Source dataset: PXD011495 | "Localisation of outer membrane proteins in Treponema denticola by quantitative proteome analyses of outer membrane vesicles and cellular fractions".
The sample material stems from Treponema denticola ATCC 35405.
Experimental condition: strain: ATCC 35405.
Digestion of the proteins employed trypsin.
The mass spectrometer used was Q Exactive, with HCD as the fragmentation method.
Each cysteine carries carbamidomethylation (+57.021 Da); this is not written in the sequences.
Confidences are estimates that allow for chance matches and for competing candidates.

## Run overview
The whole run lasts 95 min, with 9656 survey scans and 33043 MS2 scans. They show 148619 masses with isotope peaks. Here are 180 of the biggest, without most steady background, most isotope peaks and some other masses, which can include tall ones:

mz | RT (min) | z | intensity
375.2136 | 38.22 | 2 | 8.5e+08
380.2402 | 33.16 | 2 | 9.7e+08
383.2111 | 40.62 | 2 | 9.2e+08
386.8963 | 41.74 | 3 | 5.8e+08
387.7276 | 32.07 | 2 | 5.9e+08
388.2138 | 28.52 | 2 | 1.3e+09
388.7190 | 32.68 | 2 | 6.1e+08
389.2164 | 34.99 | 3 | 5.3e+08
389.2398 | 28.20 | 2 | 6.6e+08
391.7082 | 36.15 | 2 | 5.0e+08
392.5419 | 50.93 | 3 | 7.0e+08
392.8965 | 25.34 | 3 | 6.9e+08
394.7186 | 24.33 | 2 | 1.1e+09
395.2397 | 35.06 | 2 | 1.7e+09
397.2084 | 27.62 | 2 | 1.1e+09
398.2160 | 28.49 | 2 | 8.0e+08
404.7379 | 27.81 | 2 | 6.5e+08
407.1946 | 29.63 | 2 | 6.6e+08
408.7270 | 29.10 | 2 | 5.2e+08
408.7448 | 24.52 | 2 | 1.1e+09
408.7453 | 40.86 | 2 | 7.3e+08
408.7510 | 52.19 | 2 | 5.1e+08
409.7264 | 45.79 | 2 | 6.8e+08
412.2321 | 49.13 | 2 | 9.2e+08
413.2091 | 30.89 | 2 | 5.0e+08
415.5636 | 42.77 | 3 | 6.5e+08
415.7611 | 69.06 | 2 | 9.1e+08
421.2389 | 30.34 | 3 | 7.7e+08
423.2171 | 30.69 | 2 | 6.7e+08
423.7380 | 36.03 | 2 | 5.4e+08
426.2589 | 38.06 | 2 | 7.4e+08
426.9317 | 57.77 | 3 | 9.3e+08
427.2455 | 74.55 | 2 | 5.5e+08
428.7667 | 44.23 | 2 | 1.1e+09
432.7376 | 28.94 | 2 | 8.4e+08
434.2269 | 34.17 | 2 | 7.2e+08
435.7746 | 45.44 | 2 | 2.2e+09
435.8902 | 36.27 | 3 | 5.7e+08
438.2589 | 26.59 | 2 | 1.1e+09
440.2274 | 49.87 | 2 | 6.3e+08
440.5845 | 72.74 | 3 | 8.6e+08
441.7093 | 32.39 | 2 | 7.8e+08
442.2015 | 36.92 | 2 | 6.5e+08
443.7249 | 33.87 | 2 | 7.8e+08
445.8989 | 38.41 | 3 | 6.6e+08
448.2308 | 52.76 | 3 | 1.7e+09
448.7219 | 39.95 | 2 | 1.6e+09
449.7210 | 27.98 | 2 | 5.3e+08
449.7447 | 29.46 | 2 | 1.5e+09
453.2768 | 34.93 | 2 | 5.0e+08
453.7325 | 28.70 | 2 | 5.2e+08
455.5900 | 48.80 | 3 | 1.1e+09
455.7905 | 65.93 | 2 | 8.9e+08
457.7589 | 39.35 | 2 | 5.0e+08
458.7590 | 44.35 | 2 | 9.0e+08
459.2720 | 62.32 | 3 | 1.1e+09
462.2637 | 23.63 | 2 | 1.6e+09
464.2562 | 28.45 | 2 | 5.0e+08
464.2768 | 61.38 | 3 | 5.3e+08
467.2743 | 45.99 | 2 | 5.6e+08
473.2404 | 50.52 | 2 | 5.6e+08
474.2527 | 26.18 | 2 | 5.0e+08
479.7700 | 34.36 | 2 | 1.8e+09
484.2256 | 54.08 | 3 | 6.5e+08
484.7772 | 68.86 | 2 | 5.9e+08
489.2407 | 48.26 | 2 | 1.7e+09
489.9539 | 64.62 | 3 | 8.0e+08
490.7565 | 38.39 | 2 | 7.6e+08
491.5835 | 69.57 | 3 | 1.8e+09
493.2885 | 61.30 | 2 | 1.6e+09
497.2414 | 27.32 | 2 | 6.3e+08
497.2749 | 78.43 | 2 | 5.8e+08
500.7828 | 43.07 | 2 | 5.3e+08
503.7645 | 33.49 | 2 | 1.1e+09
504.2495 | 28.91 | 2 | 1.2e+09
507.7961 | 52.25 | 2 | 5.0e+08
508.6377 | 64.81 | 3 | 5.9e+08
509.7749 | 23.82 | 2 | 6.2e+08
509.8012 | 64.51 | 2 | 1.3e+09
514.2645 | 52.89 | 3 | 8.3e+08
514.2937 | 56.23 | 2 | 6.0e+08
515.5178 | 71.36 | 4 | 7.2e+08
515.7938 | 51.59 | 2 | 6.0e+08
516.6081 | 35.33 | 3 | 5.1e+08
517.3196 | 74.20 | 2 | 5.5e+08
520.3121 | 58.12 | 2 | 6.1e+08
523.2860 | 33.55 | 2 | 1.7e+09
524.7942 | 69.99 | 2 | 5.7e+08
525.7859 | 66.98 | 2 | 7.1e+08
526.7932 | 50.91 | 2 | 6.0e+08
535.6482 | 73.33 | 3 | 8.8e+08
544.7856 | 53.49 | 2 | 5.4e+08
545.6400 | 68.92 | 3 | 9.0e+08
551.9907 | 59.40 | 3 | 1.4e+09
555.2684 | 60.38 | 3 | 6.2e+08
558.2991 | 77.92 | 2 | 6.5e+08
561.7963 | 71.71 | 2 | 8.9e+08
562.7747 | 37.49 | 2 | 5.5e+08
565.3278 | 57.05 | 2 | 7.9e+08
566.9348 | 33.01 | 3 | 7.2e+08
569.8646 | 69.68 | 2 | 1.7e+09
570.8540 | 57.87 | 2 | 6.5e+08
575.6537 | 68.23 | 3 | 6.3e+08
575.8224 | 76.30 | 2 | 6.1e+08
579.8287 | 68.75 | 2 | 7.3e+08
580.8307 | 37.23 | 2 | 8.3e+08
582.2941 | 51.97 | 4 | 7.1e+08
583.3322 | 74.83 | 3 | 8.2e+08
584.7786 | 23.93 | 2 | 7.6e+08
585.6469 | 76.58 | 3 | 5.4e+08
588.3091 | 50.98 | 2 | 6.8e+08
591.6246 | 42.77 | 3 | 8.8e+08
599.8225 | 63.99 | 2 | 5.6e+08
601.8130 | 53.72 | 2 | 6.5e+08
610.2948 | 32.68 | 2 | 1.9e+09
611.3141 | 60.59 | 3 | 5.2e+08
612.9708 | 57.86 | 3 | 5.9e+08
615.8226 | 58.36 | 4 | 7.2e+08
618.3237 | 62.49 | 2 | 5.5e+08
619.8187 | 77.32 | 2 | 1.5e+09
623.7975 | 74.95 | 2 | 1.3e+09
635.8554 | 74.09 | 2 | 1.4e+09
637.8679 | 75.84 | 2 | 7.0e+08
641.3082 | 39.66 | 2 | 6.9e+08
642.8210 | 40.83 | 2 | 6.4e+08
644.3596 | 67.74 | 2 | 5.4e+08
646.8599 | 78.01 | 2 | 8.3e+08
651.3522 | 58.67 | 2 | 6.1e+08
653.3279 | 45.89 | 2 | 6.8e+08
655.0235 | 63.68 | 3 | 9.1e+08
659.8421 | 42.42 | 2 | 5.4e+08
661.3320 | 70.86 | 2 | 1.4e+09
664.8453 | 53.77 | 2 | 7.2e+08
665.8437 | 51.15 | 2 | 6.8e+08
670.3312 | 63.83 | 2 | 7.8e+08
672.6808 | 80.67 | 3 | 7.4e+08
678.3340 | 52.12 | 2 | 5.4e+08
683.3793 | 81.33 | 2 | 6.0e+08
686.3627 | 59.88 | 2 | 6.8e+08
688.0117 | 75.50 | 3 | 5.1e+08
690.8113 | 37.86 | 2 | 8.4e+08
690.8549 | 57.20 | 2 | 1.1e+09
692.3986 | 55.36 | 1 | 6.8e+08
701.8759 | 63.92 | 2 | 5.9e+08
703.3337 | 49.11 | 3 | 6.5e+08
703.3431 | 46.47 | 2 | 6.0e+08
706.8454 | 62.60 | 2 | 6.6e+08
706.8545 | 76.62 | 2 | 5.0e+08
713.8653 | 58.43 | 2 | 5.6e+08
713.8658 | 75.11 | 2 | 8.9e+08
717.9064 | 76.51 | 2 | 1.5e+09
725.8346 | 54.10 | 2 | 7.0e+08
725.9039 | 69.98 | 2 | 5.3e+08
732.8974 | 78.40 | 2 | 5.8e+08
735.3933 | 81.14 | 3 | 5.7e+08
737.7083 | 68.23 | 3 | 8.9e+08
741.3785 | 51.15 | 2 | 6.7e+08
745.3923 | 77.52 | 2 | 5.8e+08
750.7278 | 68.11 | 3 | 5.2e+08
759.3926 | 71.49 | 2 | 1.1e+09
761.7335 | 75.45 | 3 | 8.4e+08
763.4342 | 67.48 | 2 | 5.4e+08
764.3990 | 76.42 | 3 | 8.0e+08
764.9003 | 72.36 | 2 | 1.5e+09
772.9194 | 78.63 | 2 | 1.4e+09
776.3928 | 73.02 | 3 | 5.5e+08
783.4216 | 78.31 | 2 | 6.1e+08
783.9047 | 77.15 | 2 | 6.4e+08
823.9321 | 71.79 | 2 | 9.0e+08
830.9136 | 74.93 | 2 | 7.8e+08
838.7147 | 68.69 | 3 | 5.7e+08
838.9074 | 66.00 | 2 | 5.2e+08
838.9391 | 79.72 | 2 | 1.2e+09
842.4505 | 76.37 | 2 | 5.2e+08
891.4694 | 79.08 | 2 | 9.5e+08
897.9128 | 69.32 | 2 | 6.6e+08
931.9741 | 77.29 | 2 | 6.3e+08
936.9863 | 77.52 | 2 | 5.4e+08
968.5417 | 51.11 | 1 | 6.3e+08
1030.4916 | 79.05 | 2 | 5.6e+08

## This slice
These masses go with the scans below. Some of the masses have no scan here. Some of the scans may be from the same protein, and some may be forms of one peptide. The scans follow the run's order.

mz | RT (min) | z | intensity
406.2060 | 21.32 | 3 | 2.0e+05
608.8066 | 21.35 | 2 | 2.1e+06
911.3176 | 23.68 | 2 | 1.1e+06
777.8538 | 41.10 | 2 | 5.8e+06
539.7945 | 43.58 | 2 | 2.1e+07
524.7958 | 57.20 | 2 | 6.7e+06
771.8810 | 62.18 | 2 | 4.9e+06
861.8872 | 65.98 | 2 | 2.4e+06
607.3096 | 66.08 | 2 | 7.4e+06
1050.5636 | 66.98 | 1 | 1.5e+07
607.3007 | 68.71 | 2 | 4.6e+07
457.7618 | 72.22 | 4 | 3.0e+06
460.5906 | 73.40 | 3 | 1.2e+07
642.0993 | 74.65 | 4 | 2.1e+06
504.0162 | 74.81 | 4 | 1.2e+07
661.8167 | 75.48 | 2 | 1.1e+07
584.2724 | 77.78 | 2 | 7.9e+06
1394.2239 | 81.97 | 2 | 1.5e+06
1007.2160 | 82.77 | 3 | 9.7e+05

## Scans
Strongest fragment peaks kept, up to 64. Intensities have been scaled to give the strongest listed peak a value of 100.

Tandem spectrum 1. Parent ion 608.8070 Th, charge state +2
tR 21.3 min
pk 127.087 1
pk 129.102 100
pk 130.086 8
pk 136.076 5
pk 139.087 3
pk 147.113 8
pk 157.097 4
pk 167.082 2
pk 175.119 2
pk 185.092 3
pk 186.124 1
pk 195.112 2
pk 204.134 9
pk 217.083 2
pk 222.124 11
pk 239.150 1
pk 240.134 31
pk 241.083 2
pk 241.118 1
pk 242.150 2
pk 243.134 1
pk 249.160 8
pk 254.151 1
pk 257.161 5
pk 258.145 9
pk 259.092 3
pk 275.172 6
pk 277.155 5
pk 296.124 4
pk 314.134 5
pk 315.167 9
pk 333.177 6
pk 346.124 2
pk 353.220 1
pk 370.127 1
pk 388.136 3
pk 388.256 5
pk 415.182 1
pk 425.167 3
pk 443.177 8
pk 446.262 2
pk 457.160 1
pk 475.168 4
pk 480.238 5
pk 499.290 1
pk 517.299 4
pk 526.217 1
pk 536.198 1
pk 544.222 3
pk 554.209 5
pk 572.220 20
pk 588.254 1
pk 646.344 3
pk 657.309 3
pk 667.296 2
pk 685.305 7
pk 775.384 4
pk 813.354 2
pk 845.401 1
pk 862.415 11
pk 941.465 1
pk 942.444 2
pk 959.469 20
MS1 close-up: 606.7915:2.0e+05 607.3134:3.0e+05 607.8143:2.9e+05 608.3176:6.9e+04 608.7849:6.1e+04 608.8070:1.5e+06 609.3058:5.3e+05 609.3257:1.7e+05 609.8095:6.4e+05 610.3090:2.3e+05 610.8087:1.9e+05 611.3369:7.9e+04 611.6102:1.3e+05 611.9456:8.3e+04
Best candidate: EKPSEEEIQK [99%]
Labelled peaks: 129.102 (y1-H2O) | 130.086 (y1-NH3) | 147.113 (y1) | 240.134 (b2-H2O) | 241.118 (b2-NH3) | 257.161 (y2-H2O) | 258.145 (b2) | 275.172 (y2) | 296.124 (internal-PSE-H2O) | 314.134 (internal-PSE) | 346.124 (internal-SEE) | 370.127 (internal-EEE-H2O) | 388.136 (internal-EEE) | 388.256 (y3) | 415.182 (b7 2+) | 443.177 (internal-PSEE) | 475.168 (internal-SEEE) | 480.238 (y8 2+) | 499.290 (y4-H2O) | 517.299 (y4) | 572.220 (internal-PSEEE) | 646.344 (y5) | 685.305 (internal-PSEEEI) | 775.384 (y6) | 862.415 (y7) | 941.465 (y8-H2O) | 942.444 (b8) | 959.469 (y8)

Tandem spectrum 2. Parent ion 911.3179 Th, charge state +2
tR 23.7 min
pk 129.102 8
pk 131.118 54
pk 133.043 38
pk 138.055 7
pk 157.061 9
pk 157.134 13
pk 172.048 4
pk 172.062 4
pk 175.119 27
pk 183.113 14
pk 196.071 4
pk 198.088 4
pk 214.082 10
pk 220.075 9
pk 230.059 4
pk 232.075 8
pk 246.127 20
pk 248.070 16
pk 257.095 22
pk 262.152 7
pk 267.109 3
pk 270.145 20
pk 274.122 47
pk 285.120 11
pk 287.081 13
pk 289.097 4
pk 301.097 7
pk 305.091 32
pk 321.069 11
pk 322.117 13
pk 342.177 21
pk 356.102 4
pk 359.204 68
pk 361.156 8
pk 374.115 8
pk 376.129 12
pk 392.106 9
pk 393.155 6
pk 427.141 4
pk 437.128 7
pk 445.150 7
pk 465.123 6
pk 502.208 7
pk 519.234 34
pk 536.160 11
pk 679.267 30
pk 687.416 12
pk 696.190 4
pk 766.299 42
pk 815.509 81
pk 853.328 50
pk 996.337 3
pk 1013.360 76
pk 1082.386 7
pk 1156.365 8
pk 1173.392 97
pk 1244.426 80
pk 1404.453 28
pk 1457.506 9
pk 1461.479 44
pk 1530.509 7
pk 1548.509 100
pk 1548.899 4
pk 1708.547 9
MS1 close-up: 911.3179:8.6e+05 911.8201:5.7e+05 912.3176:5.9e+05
Best candidate: ICSGCACCSSCCPSR [99%]
Labelled peaks: 133.043 (Imm-C(cam)) | 175.119 (y1) | 220.075 (internal-CS-CO) | 230.059 (internal-CS-H2O) | 232.075 (internal-CA) | 246.127 (a2) | 248.070 (internal-CS) | 262.152 (y2) | 274.122 (b2) | 287.081 (internal-CSG-H2O) | 289.097 (internal-GCA) | 305.091 (internal-CSG) | 321.069 (internal-CC) | 342.177 (y3-NH3) | 359.204 (y3) | 361.156 (b3) | 376.129 (internal-SGCA) | 392.106 (internal-CAC) | 465.123 (internal-CSGC) | 502.208 (y4-NH3) | 519.234 (y4) | 679.267 (y5) | 766.299 (y6) | 853.328 (y7) | 996.337 (y8-NH3) | 1013.360 (y8) | 1156.365 (y9-NH3) | 1173.392 (y9) | 1244.426 (y10) | 1404.453 (y11) | 1461.479 (y12) | 1530.509 (y13-H2O) | 1548.509 (y13) | 1708.547 (y14)

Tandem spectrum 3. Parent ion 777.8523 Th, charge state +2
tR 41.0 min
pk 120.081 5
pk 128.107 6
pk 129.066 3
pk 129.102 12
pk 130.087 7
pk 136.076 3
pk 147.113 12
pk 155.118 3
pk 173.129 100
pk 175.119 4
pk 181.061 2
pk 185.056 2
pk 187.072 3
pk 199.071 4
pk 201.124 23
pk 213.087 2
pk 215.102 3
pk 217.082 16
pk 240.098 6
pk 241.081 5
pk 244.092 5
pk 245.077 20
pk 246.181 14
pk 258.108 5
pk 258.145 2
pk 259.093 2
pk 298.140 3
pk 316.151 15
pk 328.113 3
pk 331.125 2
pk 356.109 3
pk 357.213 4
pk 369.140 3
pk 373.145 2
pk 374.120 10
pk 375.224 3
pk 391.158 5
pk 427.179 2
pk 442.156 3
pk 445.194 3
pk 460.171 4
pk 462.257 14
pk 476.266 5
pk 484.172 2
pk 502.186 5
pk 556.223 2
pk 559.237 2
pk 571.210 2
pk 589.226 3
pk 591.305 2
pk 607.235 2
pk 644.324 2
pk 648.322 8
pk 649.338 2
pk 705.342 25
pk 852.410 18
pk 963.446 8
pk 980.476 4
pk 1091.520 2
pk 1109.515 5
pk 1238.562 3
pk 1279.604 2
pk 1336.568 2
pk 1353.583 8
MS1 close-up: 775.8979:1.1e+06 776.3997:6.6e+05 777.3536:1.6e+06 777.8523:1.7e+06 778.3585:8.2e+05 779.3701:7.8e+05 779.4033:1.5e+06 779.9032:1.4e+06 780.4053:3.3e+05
Best candidate: TVDEEQFGGESEVK with an M+1 precursor [99%]
Labelled peaks: 120.081 (Imm-F) | 129.102 (y1-H2O) | 130.087 (y1-NH3) | 147.113 (y1) | 173.129 (a2) | 187.072 (internal-GE) | 199.071 (internal-ES-H2O) | 201.124 (b2) | 215.102 (internal-VD) | 217.082 (internal-ES) | 240.098 (internal-EQ-H2O) | 241.081 (internal-EE-H2O) | 244.092 (internal-GGE) | 245.077 (internal-DE) | 246.181 (y2) | 258.108 (internal-EQ) | 259.093 (internal-EE) | 298.140 (b3-H2O) | 316.151 (b3) | 331.125 (internal-GGES) | 356.109 (internal-DEE-H2O) | 357.213 (y3-H2O) | 374.120 (internal-DEE) | 375.224 (y3) | 427.179 (b4-H2O) | 445.194 (b4) | 462.257 (y4) | 556.223 (b5-H2O) | 591.305 (y5) | 648.322 (y6) | 705.342 (y7) | 852.410 (y8) | 963.446 (y9-NH3) | 980.476 (y9) | 1109.515 (y10) | 1238.562 (y11) | 1336.568 (y12-NH3) | 1353.583 (y12)

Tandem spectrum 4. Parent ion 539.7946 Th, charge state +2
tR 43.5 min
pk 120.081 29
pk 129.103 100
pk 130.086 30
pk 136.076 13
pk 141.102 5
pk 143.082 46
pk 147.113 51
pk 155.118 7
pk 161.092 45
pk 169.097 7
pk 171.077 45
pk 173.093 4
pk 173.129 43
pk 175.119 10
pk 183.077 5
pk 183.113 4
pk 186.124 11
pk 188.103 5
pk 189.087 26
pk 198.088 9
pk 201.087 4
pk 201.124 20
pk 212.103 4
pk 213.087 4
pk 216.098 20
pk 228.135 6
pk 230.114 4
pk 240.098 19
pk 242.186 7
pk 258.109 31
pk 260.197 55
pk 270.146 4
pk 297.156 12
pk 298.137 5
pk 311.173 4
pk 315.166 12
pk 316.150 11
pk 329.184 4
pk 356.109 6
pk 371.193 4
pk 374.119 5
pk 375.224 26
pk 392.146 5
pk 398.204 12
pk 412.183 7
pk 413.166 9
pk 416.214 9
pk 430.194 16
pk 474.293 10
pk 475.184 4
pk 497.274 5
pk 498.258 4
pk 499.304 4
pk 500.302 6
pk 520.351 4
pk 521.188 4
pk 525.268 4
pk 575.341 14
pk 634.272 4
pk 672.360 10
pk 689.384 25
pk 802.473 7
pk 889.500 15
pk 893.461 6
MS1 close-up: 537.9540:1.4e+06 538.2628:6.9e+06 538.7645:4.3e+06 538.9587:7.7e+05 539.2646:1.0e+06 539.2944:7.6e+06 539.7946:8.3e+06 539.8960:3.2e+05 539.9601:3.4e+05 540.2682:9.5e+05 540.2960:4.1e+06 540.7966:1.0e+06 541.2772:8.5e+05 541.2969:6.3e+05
Best candidate: GKEEDFLIK [95%]
Labelled peaks: 120.081 (Imm-F) | 129.103 (y1-H2O) | 130.086 (y1-NH3) | 147.113 (y1) | 169.097 (b2-NH3) | 186.124 (b2) | 242.186 (y2-H2O) | 260.197 (y2) | 297.156 (b3-H2O) | 298.137 (b3-NH3) | 315.166 (b3) | 356.109 (internal-EED-H2O) | 374.119 (internal-EED) | 392.146 (internal-EDF) | 520.351 (y4) | 521.188 (internal-EEDF) | 893.461 (y7)

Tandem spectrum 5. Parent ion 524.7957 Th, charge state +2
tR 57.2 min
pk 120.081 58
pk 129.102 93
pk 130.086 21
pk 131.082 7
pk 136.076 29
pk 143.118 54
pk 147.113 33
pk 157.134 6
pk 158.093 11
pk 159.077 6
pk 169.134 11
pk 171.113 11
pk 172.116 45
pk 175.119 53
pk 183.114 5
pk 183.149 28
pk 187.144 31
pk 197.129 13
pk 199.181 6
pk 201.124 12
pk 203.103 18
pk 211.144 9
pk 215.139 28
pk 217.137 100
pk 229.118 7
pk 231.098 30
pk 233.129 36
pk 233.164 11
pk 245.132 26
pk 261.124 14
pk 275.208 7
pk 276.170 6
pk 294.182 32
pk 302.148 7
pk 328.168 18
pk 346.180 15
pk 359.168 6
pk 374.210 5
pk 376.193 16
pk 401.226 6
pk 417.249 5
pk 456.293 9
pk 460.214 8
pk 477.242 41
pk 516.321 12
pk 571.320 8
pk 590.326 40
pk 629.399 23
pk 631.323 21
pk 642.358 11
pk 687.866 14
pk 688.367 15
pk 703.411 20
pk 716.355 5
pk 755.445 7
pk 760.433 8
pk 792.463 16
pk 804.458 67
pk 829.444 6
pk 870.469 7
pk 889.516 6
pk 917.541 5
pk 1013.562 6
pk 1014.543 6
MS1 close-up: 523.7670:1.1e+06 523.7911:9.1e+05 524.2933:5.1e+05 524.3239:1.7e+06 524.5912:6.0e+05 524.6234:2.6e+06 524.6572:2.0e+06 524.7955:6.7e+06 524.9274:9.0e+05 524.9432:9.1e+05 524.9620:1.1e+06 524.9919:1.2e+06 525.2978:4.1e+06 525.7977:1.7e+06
Best candidate: MITLITGGSR [99%]
Labelled peaks: 158.093 (y1-NH3) | 175.119 (y1) | 217.137 (a2) | 245.132 (b2) | 302.148 (y3-NH3) | 328.168 (b3-H2O) | 346.180 (b3) | 359.168 (y4-NH3) | 376.193 (y4) | 460.214 (y5-NH3) | 477.242 (y5) | 590.326 (y6) | 703.411 (y7) | 804.458 (y8) | 917.541 (y9)

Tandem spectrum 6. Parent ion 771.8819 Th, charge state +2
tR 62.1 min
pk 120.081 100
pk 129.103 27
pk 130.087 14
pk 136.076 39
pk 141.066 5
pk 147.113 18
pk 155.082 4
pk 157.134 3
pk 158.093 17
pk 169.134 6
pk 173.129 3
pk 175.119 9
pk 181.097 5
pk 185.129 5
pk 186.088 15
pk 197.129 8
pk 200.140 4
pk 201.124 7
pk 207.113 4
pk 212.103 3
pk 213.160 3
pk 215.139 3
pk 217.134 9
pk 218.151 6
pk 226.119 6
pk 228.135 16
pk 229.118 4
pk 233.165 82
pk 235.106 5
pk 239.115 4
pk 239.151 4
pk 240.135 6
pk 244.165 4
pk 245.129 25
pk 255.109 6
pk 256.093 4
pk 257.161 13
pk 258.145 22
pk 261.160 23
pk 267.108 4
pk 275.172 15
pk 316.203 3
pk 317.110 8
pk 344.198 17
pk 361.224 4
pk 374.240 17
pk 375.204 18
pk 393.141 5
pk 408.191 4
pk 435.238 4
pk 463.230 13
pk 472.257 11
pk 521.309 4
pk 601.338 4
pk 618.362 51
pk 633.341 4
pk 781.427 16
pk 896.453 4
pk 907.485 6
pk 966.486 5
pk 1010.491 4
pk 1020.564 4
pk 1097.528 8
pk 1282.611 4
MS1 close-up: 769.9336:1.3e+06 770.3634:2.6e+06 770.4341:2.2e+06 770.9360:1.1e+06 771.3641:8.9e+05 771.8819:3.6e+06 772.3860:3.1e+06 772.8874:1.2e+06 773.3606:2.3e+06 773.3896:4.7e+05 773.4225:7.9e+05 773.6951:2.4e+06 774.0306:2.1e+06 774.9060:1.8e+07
Best candidate: FINASNDYPFVQK [99%]
Labelled peaks: 120.081 (Imm-F) | 129.103 (y1-H2O) | 130.087 (y1-NH3) | 136.076 (Imm-Y) | 147.113 (y1) | 158.093 (internal-NA-CO) | 186.088 (internal-NA) | 200.140 (internal-IN-CO) | 217.134 (internal-PF-CO) | 228.135 (internal-IN) | 233.165 (a2) | 245.129 (internal-PF) | 257.161 (y2-H2O) | 258.145 (y2-NH3) | 261.160 (b2) | 275.172 (y2) | 317.110 (internal-SND) | 344.198 (internal-PFV) | 374.240 (y3) | 375.204 (b3) | 393.141 (internal-NDY) | 408.191 (internal-YPF) | 472.257 (internal-PFVQ) | 521.309 (y4) | 601.338 (y5-NH3) | 618.362 (y5) | 781.427 (y6) | 896.453 (y7) | 1010.491 (y8) | 1097.528 (y9) | 1282.611 (y11)

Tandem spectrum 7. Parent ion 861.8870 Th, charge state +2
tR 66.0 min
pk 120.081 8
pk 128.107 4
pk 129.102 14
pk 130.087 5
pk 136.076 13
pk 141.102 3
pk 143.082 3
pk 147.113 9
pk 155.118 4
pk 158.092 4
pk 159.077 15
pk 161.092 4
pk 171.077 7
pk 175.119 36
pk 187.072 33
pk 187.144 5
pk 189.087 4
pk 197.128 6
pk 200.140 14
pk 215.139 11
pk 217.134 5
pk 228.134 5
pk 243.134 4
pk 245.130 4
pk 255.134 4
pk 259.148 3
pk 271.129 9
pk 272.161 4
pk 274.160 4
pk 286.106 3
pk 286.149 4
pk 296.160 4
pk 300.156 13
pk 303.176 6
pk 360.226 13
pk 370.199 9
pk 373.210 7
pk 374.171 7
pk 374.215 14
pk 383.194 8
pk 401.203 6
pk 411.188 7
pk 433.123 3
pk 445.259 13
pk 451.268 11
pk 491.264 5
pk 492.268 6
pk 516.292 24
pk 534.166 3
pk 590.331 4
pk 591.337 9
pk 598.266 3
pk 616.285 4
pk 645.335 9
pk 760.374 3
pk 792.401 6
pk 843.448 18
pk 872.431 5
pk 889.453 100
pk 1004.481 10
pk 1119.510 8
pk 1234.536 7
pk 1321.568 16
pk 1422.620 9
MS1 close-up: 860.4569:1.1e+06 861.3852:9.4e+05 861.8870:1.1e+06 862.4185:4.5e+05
Best candidate: DALTSDDDPFEAAAQR with an M+1 precursor [99%]
Labelled peaks: 120.081 (Imm-F) | 143.082 (internal-AA) | 158.092 (y1-NH3) | 159.077 (a2) | 161.092 (internal-TS-CO) | 171.077 (internal-TS-H2O) | 175.119 (y1) | 187.072 (b2) | 187.144 (internal-LT-CO) | 189.087 (internal-TS) | 197.128 (internal-LT-H2O) | 215.139 (internal-LT) | 217.134 (internal-PF-CO) | 245.130 (internal-PF) | 272.161 (a3) | 286.149 (y2-NH3) | 300.156 (b3) | 303.176 (y2) | 373.210 (a4) | 374.171 (internal-PFE) | 374.215 (y3) | 383.194 (b4-H2O) | 401.203 (b4) | 433.123 (internal-SDDD) | 516.292 (y5) | 645.335 (y6) | 792.401 (y7) | 872.431 (y8-NH3) | 889.453 (y8) | 1004.481 (y9) | 1119.510 (y10) | 1234.536 (y11) | 1321.568 (y12) | 1422.620 (y13)

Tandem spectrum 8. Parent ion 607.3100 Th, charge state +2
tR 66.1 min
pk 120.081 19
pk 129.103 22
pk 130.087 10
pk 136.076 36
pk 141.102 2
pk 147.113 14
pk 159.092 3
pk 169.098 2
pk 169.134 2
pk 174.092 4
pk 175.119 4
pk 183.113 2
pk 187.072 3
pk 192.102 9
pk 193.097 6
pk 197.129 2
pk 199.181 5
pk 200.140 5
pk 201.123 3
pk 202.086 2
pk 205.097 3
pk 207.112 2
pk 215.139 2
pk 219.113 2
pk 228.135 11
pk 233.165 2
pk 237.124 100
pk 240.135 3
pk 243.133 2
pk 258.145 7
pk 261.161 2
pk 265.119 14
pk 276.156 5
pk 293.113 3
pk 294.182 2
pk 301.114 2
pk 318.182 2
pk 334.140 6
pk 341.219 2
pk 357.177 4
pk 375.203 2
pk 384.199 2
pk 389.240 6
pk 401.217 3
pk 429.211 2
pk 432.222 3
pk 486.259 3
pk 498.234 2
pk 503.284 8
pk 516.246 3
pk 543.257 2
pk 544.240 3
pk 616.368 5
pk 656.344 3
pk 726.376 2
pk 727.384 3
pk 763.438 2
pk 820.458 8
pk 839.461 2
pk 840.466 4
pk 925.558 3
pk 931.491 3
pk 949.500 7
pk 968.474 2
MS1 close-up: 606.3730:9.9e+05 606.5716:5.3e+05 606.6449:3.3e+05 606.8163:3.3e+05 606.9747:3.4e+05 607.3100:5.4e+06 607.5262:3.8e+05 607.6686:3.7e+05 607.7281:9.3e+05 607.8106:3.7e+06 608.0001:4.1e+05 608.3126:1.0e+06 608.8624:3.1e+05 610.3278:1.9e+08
Best candidate: TYEGFLNLEK [99%]
Labelled peaks: 120.081 (Imm-F) | 129.103 (y1-H2O) | 130.087 (y1-NH3) | 136.076 (Imm-Y) | 147.113 (y1) | 187.072 (internal-EG) | 200.140 (internal-LN-CO) | 205.097 (internal-GF) | 215.139 (internal-LE-CO) | 228.135 (internal-LN) | 233.165 (internal-FL-CO) | 237.124 (a2) | 243.133 (internal-LE) | 258.145 (y2-H2O) | 261.161 (internal-FL) | 265.119 (b2) | 276.156 (y2) | 293.113 (internal-YE) | 318.182 (internal-GFL) | 334.140 (internal-EGF) | 341.219 (internal-LNL) | 357.177 (internal-NLE) | 375.203 (internal-FLN) | 389.240 (y3) | 432.222 (internal-GFLN) | 486.259 (y4-NH3) | 503.284 (y4) | 616.368 (y5) | 763.438 (y6) | 820.458 (y7) | 931.491 (y8-H2O) | 949.500 (y8)

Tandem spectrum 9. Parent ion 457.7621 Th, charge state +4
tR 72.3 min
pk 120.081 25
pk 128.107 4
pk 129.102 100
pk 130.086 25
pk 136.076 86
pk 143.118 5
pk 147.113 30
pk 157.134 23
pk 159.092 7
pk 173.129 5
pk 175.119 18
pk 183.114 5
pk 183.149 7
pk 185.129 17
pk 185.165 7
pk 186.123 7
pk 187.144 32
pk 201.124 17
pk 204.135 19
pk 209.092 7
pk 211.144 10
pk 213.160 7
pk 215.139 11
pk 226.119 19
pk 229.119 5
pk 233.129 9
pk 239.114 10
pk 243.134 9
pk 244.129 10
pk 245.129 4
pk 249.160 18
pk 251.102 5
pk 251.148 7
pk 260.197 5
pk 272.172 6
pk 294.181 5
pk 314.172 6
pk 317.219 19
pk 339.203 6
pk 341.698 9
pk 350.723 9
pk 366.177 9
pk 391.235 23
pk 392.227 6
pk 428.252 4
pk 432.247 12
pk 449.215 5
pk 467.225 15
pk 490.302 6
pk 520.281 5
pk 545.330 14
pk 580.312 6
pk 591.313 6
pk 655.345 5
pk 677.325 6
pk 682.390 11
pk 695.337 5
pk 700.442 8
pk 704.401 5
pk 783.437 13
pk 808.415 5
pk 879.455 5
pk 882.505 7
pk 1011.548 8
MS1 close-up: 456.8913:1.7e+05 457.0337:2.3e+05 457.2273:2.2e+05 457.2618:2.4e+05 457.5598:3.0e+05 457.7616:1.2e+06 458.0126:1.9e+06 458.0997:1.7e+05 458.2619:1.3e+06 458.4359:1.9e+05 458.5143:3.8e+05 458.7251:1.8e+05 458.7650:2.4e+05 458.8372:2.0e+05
Best candidate: LYDKLAIEVTHIDLGK [99%]
Labelled peaks: 129.102 (y1-H2O) | 130.086 (y1-NH3) | 136.076 (Imm-Y) | 147.113 (y1) | 186.123 (y2-H2O) | 204.135 (y2) | 249.160 (a2) | 314.172 (internal-AIE) | 317.219 (y3) | 341.698 (y6 2+) | 366.177 (internal-HID) | 428.252 (internal-DKLA) | 432.247 (y4) | 467.225 (internal-EVTH) | 520.281 (b4) | 545.330 (y5) | 682.390 (y6) | 704.401 (b6) | 783.437 (y7) | 882.505 (y8) | 1011.548 (y9)

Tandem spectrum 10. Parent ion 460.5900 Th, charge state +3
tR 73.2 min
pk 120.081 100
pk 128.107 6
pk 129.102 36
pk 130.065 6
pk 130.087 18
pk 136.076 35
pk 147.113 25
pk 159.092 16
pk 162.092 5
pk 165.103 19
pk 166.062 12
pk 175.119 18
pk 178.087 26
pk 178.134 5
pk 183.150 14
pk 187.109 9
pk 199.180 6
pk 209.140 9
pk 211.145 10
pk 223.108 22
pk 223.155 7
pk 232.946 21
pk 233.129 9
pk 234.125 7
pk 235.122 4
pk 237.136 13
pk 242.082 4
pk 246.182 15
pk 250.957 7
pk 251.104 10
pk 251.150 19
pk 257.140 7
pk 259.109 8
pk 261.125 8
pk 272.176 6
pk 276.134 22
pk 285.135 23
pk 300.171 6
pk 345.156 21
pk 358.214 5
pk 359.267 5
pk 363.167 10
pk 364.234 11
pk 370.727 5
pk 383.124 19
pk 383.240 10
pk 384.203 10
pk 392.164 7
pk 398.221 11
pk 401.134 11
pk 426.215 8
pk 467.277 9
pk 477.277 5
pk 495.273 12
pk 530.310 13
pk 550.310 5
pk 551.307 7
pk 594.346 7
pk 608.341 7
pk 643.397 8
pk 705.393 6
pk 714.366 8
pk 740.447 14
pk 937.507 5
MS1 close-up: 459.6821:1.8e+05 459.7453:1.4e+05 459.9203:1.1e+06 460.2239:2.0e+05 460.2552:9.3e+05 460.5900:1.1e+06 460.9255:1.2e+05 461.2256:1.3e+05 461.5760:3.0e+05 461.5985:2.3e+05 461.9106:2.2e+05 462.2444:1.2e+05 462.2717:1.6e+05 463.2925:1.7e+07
Best candidate: FQSYIPLFHVK with an M+1 precursor [99%]
Labelled peaks: 120.081 (Imm-F) | 129.102 (y1-H2O) | 130.087 (y1-NH3) | 136.076 (Imm-Y) | 147.113 (y1) | 246.182 (y2) | 259.109 (b2-NH3) | 276.134 (b2) | 345.156 (b3-H2O) | 358.214 (internal-PLF) | 363.167 (b3) | 370.727 (y6 2+) | 383.240 (y3) | 384.203 (internal-FHV) | 398.221 (internal-LFH) | 495.273 (internal-PLFH) | 530.310 (y4) | 643.397 (y5) | 740.447 (y6)

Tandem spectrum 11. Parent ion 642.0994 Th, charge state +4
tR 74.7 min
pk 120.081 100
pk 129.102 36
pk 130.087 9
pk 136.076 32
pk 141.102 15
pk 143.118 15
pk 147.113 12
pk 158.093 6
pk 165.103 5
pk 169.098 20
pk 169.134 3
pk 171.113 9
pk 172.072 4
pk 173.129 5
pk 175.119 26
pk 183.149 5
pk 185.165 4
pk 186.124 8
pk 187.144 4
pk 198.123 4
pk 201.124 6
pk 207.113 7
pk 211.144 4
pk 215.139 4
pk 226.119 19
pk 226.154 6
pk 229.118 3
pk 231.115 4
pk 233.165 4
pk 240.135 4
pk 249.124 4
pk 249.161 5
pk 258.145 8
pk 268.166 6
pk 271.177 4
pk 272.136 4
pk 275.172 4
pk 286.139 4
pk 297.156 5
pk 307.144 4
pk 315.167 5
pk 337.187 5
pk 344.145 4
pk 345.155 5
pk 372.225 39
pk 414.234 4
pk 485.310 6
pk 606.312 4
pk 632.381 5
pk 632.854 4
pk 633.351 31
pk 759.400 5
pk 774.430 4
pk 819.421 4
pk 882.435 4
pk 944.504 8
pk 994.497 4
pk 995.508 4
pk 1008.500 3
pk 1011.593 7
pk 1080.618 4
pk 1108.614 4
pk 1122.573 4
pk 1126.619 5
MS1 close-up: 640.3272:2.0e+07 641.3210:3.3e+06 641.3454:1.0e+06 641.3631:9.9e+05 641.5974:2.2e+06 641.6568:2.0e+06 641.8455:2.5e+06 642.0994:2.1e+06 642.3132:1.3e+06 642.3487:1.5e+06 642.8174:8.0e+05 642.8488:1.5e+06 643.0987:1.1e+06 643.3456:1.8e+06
Best candidate: GKEVLEYPKLPASFEGNAFLPQK with an M+3 precursor [90%]
Labelled peaks: 120.081 (Imm-F) | 129.102 (y1-H2O) | 130.087 (y1-NH3) | 136.076 (Imm-Y) | 147.113 (y1) | 169.098 (b2-NH3) | 172.072 (internal-GN) | 183.149 (internal-LP-CO) | 186.124 (b2) | 198.123 (internal-PQ-CO) | 201.124 (internal-EV-CO) | 211.144 (internal-LP) | 226.119 (internal-PQ) | 226.154 (internal-PK) | 229.118 (internal-EV) | 258.145 (y2-NH3) | 275.172 (y2) | 297.156 (b3-H2O) | 315.167 (b3) | 372.225 (y3) | 414.234 (b4) | 485.310 (y4) | 632.381 (y5) | 819.421 (b7)

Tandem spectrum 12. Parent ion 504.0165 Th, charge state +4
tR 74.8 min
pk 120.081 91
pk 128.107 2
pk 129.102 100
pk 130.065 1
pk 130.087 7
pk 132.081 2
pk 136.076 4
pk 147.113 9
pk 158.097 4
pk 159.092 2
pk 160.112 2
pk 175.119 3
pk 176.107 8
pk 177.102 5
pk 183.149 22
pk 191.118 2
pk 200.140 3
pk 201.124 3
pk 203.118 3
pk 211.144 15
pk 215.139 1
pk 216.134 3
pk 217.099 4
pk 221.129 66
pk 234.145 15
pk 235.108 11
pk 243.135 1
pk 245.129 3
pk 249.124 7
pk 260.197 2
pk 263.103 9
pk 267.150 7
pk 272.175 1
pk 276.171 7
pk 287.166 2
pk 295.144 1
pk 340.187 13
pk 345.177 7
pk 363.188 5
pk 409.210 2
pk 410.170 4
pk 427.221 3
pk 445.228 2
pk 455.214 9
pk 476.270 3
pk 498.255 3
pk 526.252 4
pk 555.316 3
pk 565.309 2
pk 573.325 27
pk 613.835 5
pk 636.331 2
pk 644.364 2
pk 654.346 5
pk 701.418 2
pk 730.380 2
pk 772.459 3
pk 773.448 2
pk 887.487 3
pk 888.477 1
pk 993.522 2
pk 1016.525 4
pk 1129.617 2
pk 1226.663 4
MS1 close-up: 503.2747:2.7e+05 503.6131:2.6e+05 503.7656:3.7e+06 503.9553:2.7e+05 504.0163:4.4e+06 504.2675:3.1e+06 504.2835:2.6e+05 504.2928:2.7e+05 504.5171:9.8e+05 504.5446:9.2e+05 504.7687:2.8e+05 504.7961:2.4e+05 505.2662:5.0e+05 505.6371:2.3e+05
Best candidate: TFFDFKPLEDAKPLESK with an M+1 precursor [99%]
Labelled peaks: 120.081 (Imm-F) | 129.102 (y1-H2O) | 130.087 (y1-NH3) | 147.113 (y1) | 183.149 (internal-PL-CO) | 200.140 (internal-AK) | 211.144 (internal-PL) | 215.139 (internal-LE-CO) | 216.134 (y2-H2O) | 221.129 (a2) | 234.145 (y2) | 235.108 (internal-FD-CO) | 243.135 (internal-LE) | 249.124 (b2) | 263.103 (internal-FD) | 267.150 (internal-FF-CO) | 276.171 (internal-FK) | 287.166 (y5 2+) | 295.144 (internal-FF) | 340.187 (internal-PLE) | 345.177 (y3-H2O) | 363.188 (y3) | 410.170 (internal-FFD) | 427.221 (internal-PLES) | 455.214 (internal-PLED) | 476.270 (y4) | 526.252 (internal-PLEDA) | 555.316 (y5-H2O) | 565.309 (y10 2+) | 573.325 (y5) | 613.835 (y11 2+) | 654.346 (internal-PLEDAK) | 701.418 (y6) | 772.459 (y7) | 887.487 (y8) | 1016.525 (y9) | 1129.617 (y10) | 1226.663 (y11)

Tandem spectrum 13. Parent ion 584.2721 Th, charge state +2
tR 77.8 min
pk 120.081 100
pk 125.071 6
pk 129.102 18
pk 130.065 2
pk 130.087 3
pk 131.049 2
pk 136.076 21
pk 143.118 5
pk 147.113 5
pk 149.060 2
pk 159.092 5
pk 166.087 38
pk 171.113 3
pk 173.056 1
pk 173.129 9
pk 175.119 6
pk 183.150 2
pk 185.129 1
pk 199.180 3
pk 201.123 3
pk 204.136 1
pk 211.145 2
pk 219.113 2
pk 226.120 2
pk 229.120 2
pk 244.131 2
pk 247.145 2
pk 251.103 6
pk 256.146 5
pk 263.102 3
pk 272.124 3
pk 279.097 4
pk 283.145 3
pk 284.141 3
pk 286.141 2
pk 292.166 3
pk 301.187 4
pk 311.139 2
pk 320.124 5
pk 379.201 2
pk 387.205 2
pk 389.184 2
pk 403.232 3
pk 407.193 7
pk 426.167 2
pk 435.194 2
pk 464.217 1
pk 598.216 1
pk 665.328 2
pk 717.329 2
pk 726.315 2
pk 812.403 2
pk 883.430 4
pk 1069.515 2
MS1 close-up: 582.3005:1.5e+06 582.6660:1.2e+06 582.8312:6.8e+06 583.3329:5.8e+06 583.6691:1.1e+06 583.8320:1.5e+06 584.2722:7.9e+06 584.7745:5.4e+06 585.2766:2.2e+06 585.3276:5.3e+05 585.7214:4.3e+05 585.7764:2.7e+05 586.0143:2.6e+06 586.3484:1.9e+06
Best candidate: YKDYFDGLF [85%]
Labelled peaks: 120.081 (Imm-F) | 136.076 (Imm-Y) | 143.118 (internal-GL-CO) | 166.087 (y1) | 171.113 (internal-GL) | 173.056 (internal-DG) | 244.131 (internal-KD) | 251.103 (internal-DY-CO) | 263.102 (internal-FD) | 279.097 (internal-DY) | 283.145 (internal-YF-CO) | 286.141 (internal-DGL) | 292.166 (b2) | 311.139 (internal-YF) | 320.124 (internal-FDG) | 379.201 (a3) | 389.184 (b3-H2O) | 407.193 (b3) | 426.167 (internal-DYF) | 717.329 (b5)

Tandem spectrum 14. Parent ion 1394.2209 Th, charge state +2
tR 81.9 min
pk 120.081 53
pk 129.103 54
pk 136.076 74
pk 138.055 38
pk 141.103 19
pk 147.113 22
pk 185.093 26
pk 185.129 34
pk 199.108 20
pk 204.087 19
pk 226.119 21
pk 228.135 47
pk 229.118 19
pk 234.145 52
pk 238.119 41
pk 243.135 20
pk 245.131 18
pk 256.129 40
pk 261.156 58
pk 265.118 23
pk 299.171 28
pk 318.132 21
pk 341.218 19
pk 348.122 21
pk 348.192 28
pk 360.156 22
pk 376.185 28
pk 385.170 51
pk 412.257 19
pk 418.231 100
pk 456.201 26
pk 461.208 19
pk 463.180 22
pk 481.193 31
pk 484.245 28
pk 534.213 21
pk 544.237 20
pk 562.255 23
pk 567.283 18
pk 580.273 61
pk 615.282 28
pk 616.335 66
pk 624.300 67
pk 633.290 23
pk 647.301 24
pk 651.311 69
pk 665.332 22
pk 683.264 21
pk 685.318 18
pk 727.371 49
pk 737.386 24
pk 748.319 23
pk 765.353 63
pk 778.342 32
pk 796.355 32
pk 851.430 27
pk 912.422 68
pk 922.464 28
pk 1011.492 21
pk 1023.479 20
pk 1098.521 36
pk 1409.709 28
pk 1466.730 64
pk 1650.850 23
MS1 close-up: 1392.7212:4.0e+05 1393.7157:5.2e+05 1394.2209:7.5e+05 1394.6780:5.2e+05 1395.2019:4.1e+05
Best candidate: no peptide assigned

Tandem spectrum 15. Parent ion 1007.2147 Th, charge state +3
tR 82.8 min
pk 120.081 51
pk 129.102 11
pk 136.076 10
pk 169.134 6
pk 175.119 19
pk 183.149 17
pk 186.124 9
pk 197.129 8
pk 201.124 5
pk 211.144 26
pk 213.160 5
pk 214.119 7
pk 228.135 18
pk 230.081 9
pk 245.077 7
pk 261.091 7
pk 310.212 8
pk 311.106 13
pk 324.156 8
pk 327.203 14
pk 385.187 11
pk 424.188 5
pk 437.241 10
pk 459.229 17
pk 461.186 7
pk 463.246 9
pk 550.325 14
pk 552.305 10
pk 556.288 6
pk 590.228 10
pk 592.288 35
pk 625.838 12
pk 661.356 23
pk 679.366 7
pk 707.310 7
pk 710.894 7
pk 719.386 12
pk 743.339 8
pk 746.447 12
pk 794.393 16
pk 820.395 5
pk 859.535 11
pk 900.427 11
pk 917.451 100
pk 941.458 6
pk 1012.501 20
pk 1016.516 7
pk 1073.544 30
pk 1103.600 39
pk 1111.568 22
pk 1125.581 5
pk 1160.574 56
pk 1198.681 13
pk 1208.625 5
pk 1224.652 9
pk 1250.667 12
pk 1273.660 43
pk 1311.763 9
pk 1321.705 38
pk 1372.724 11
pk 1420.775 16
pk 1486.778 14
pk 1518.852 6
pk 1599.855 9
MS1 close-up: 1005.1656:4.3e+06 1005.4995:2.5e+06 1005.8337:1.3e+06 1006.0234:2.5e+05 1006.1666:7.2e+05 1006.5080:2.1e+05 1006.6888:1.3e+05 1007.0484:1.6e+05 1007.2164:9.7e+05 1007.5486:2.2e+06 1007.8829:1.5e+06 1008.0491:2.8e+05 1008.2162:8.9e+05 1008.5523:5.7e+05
Best candidate: IPVPPELIEDFAVLNVLSGVPLDECKR [95%]
Labelled peaks: 120.081 (Imm-F) | 169.134 (internal-PV-CO) | 175.119 (y1) | 183.149 (a2) | 186.124 (internal-NV-CO) | 197.129 (internal-PV) | 201.124 (internal-LS) | 211.144 (b2) | 213.160 (internal-VL) | 214.119 (internal-NV) | 228.135 (internal-LN) | 245.077 (internal-ED) | 310.212 (b3) | 324.156 (internal-PPE) | 327.203 (internal-VLN) | 437.241 (internal-PPEL) | 459.229 (y7 2+) | 463.246 (y3) | 550.325 (internal-PPELI) | 592.288 (y4) | 679.366 (internal-PPELIE) | 707.310 (y5) | 743.339 (internal-PLDECK) | 746.447 (b7) | 820.395 (y6) | 859.535 (b8) | 900.427 (y7-NH3) | 917.451 (y7) | 1016.516 (y8) | 1073.544 (y9) | 1103.600 (b10) | 1160.574 (y10) | 1250.667 (b11) | 1273.660 (y11) | 1321.705 (b12) | 1372.724 (y12) | 1420.775 (b13) | 1486.778 (y13) | 1599.855 (y14)

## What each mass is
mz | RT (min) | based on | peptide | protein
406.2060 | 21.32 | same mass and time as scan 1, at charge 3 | EKPSEEEIQK | cobU
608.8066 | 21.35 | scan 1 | EKPSEEEIQK | cobU
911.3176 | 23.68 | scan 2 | ICSGCACCSSCCPSR | 4Fe-4S ferredoxin-type domain-containing protein (Q73MW6)
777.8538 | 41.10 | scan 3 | TVDEEQFGGESEVK with an M+1 precursor | Uncharacterized protein (Q73KJ7)
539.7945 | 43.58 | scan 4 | GKEEDFLIK | Uncharacterized protein (Q73KJ7)
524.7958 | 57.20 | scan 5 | MITLITGGSR | cobU
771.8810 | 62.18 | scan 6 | FINASNDYPFVQK | 4Fe-4S ferredoxin-type domain-containing protein (Q73MW6)
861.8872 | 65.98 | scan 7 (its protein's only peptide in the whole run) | DALTSDDDPFEAAAQR with an M+1 precursor | DnaJ domain protein (Q73P38) (rests on one peptide)
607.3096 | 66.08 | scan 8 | TYEGFLNLEK | cobU
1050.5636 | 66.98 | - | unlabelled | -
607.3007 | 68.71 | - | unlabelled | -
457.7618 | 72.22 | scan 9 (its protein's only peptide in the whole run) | LYDKLAIEVTHIDLGK | Thioesterase family protein (Q73KJ3) (rests on one peptide)
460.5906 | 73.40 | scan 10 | FQSYIPLFHVK with an M+1 precursor | Uncharacterized protein (Q73KJ7)
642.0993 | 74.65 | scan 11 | GKEVLEYPKLPASFEGNAFLPQK with an M+3 precursor | 4Fe-4S ferredoxin-type domain-containing protein (Q73MW6)
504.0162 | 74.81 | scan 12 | TFFDFKPLEDAKPLESK with an M+1 precursor | Uncharacterized protein (Q73KJ7)
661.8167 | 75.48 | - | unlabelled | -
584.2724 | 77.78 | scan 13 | YKDYFDGLF | Uncharacterized protein (Q73KJ7)
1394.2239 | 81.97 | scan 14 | unlabelled | -
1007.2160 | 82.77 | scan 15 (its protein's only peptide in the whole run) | IPVPPELIEDFAVLNVLSGVPLDECKR | DnaJ domain protein (Q73P38) (rests on one peptide)

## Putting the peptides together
- Scans 1, 5 and 8: 3 peptides of Adenosylcobinamide kinase (cobU, Q73K40). These scans cover residues 1-10, 57-66 and 95-104 of its 183 residues.
- Scans 2, 6 and 11: 3 peptides of 4Fe-4S ferredoxin-type domain-containing protein (TDE_1390, Q73MW6). These scans cover residues 10-32, 230-242 and 394-408 of its 428 residues.
- Scans 3, 4, 10, 12 and 13: 5 peptides of Uncharacterized protein (TDE_2221, Q73KJ7). These scans cover residues 139-163, 187-203, 259-267 and 336-344 of its 344 residues.
- Scans 7 and 15: 2 peptides of DnaJ domain protein (TDE_0961, Q73P38). These scans cover residues 15-30 and 57-83 of its 137 residues.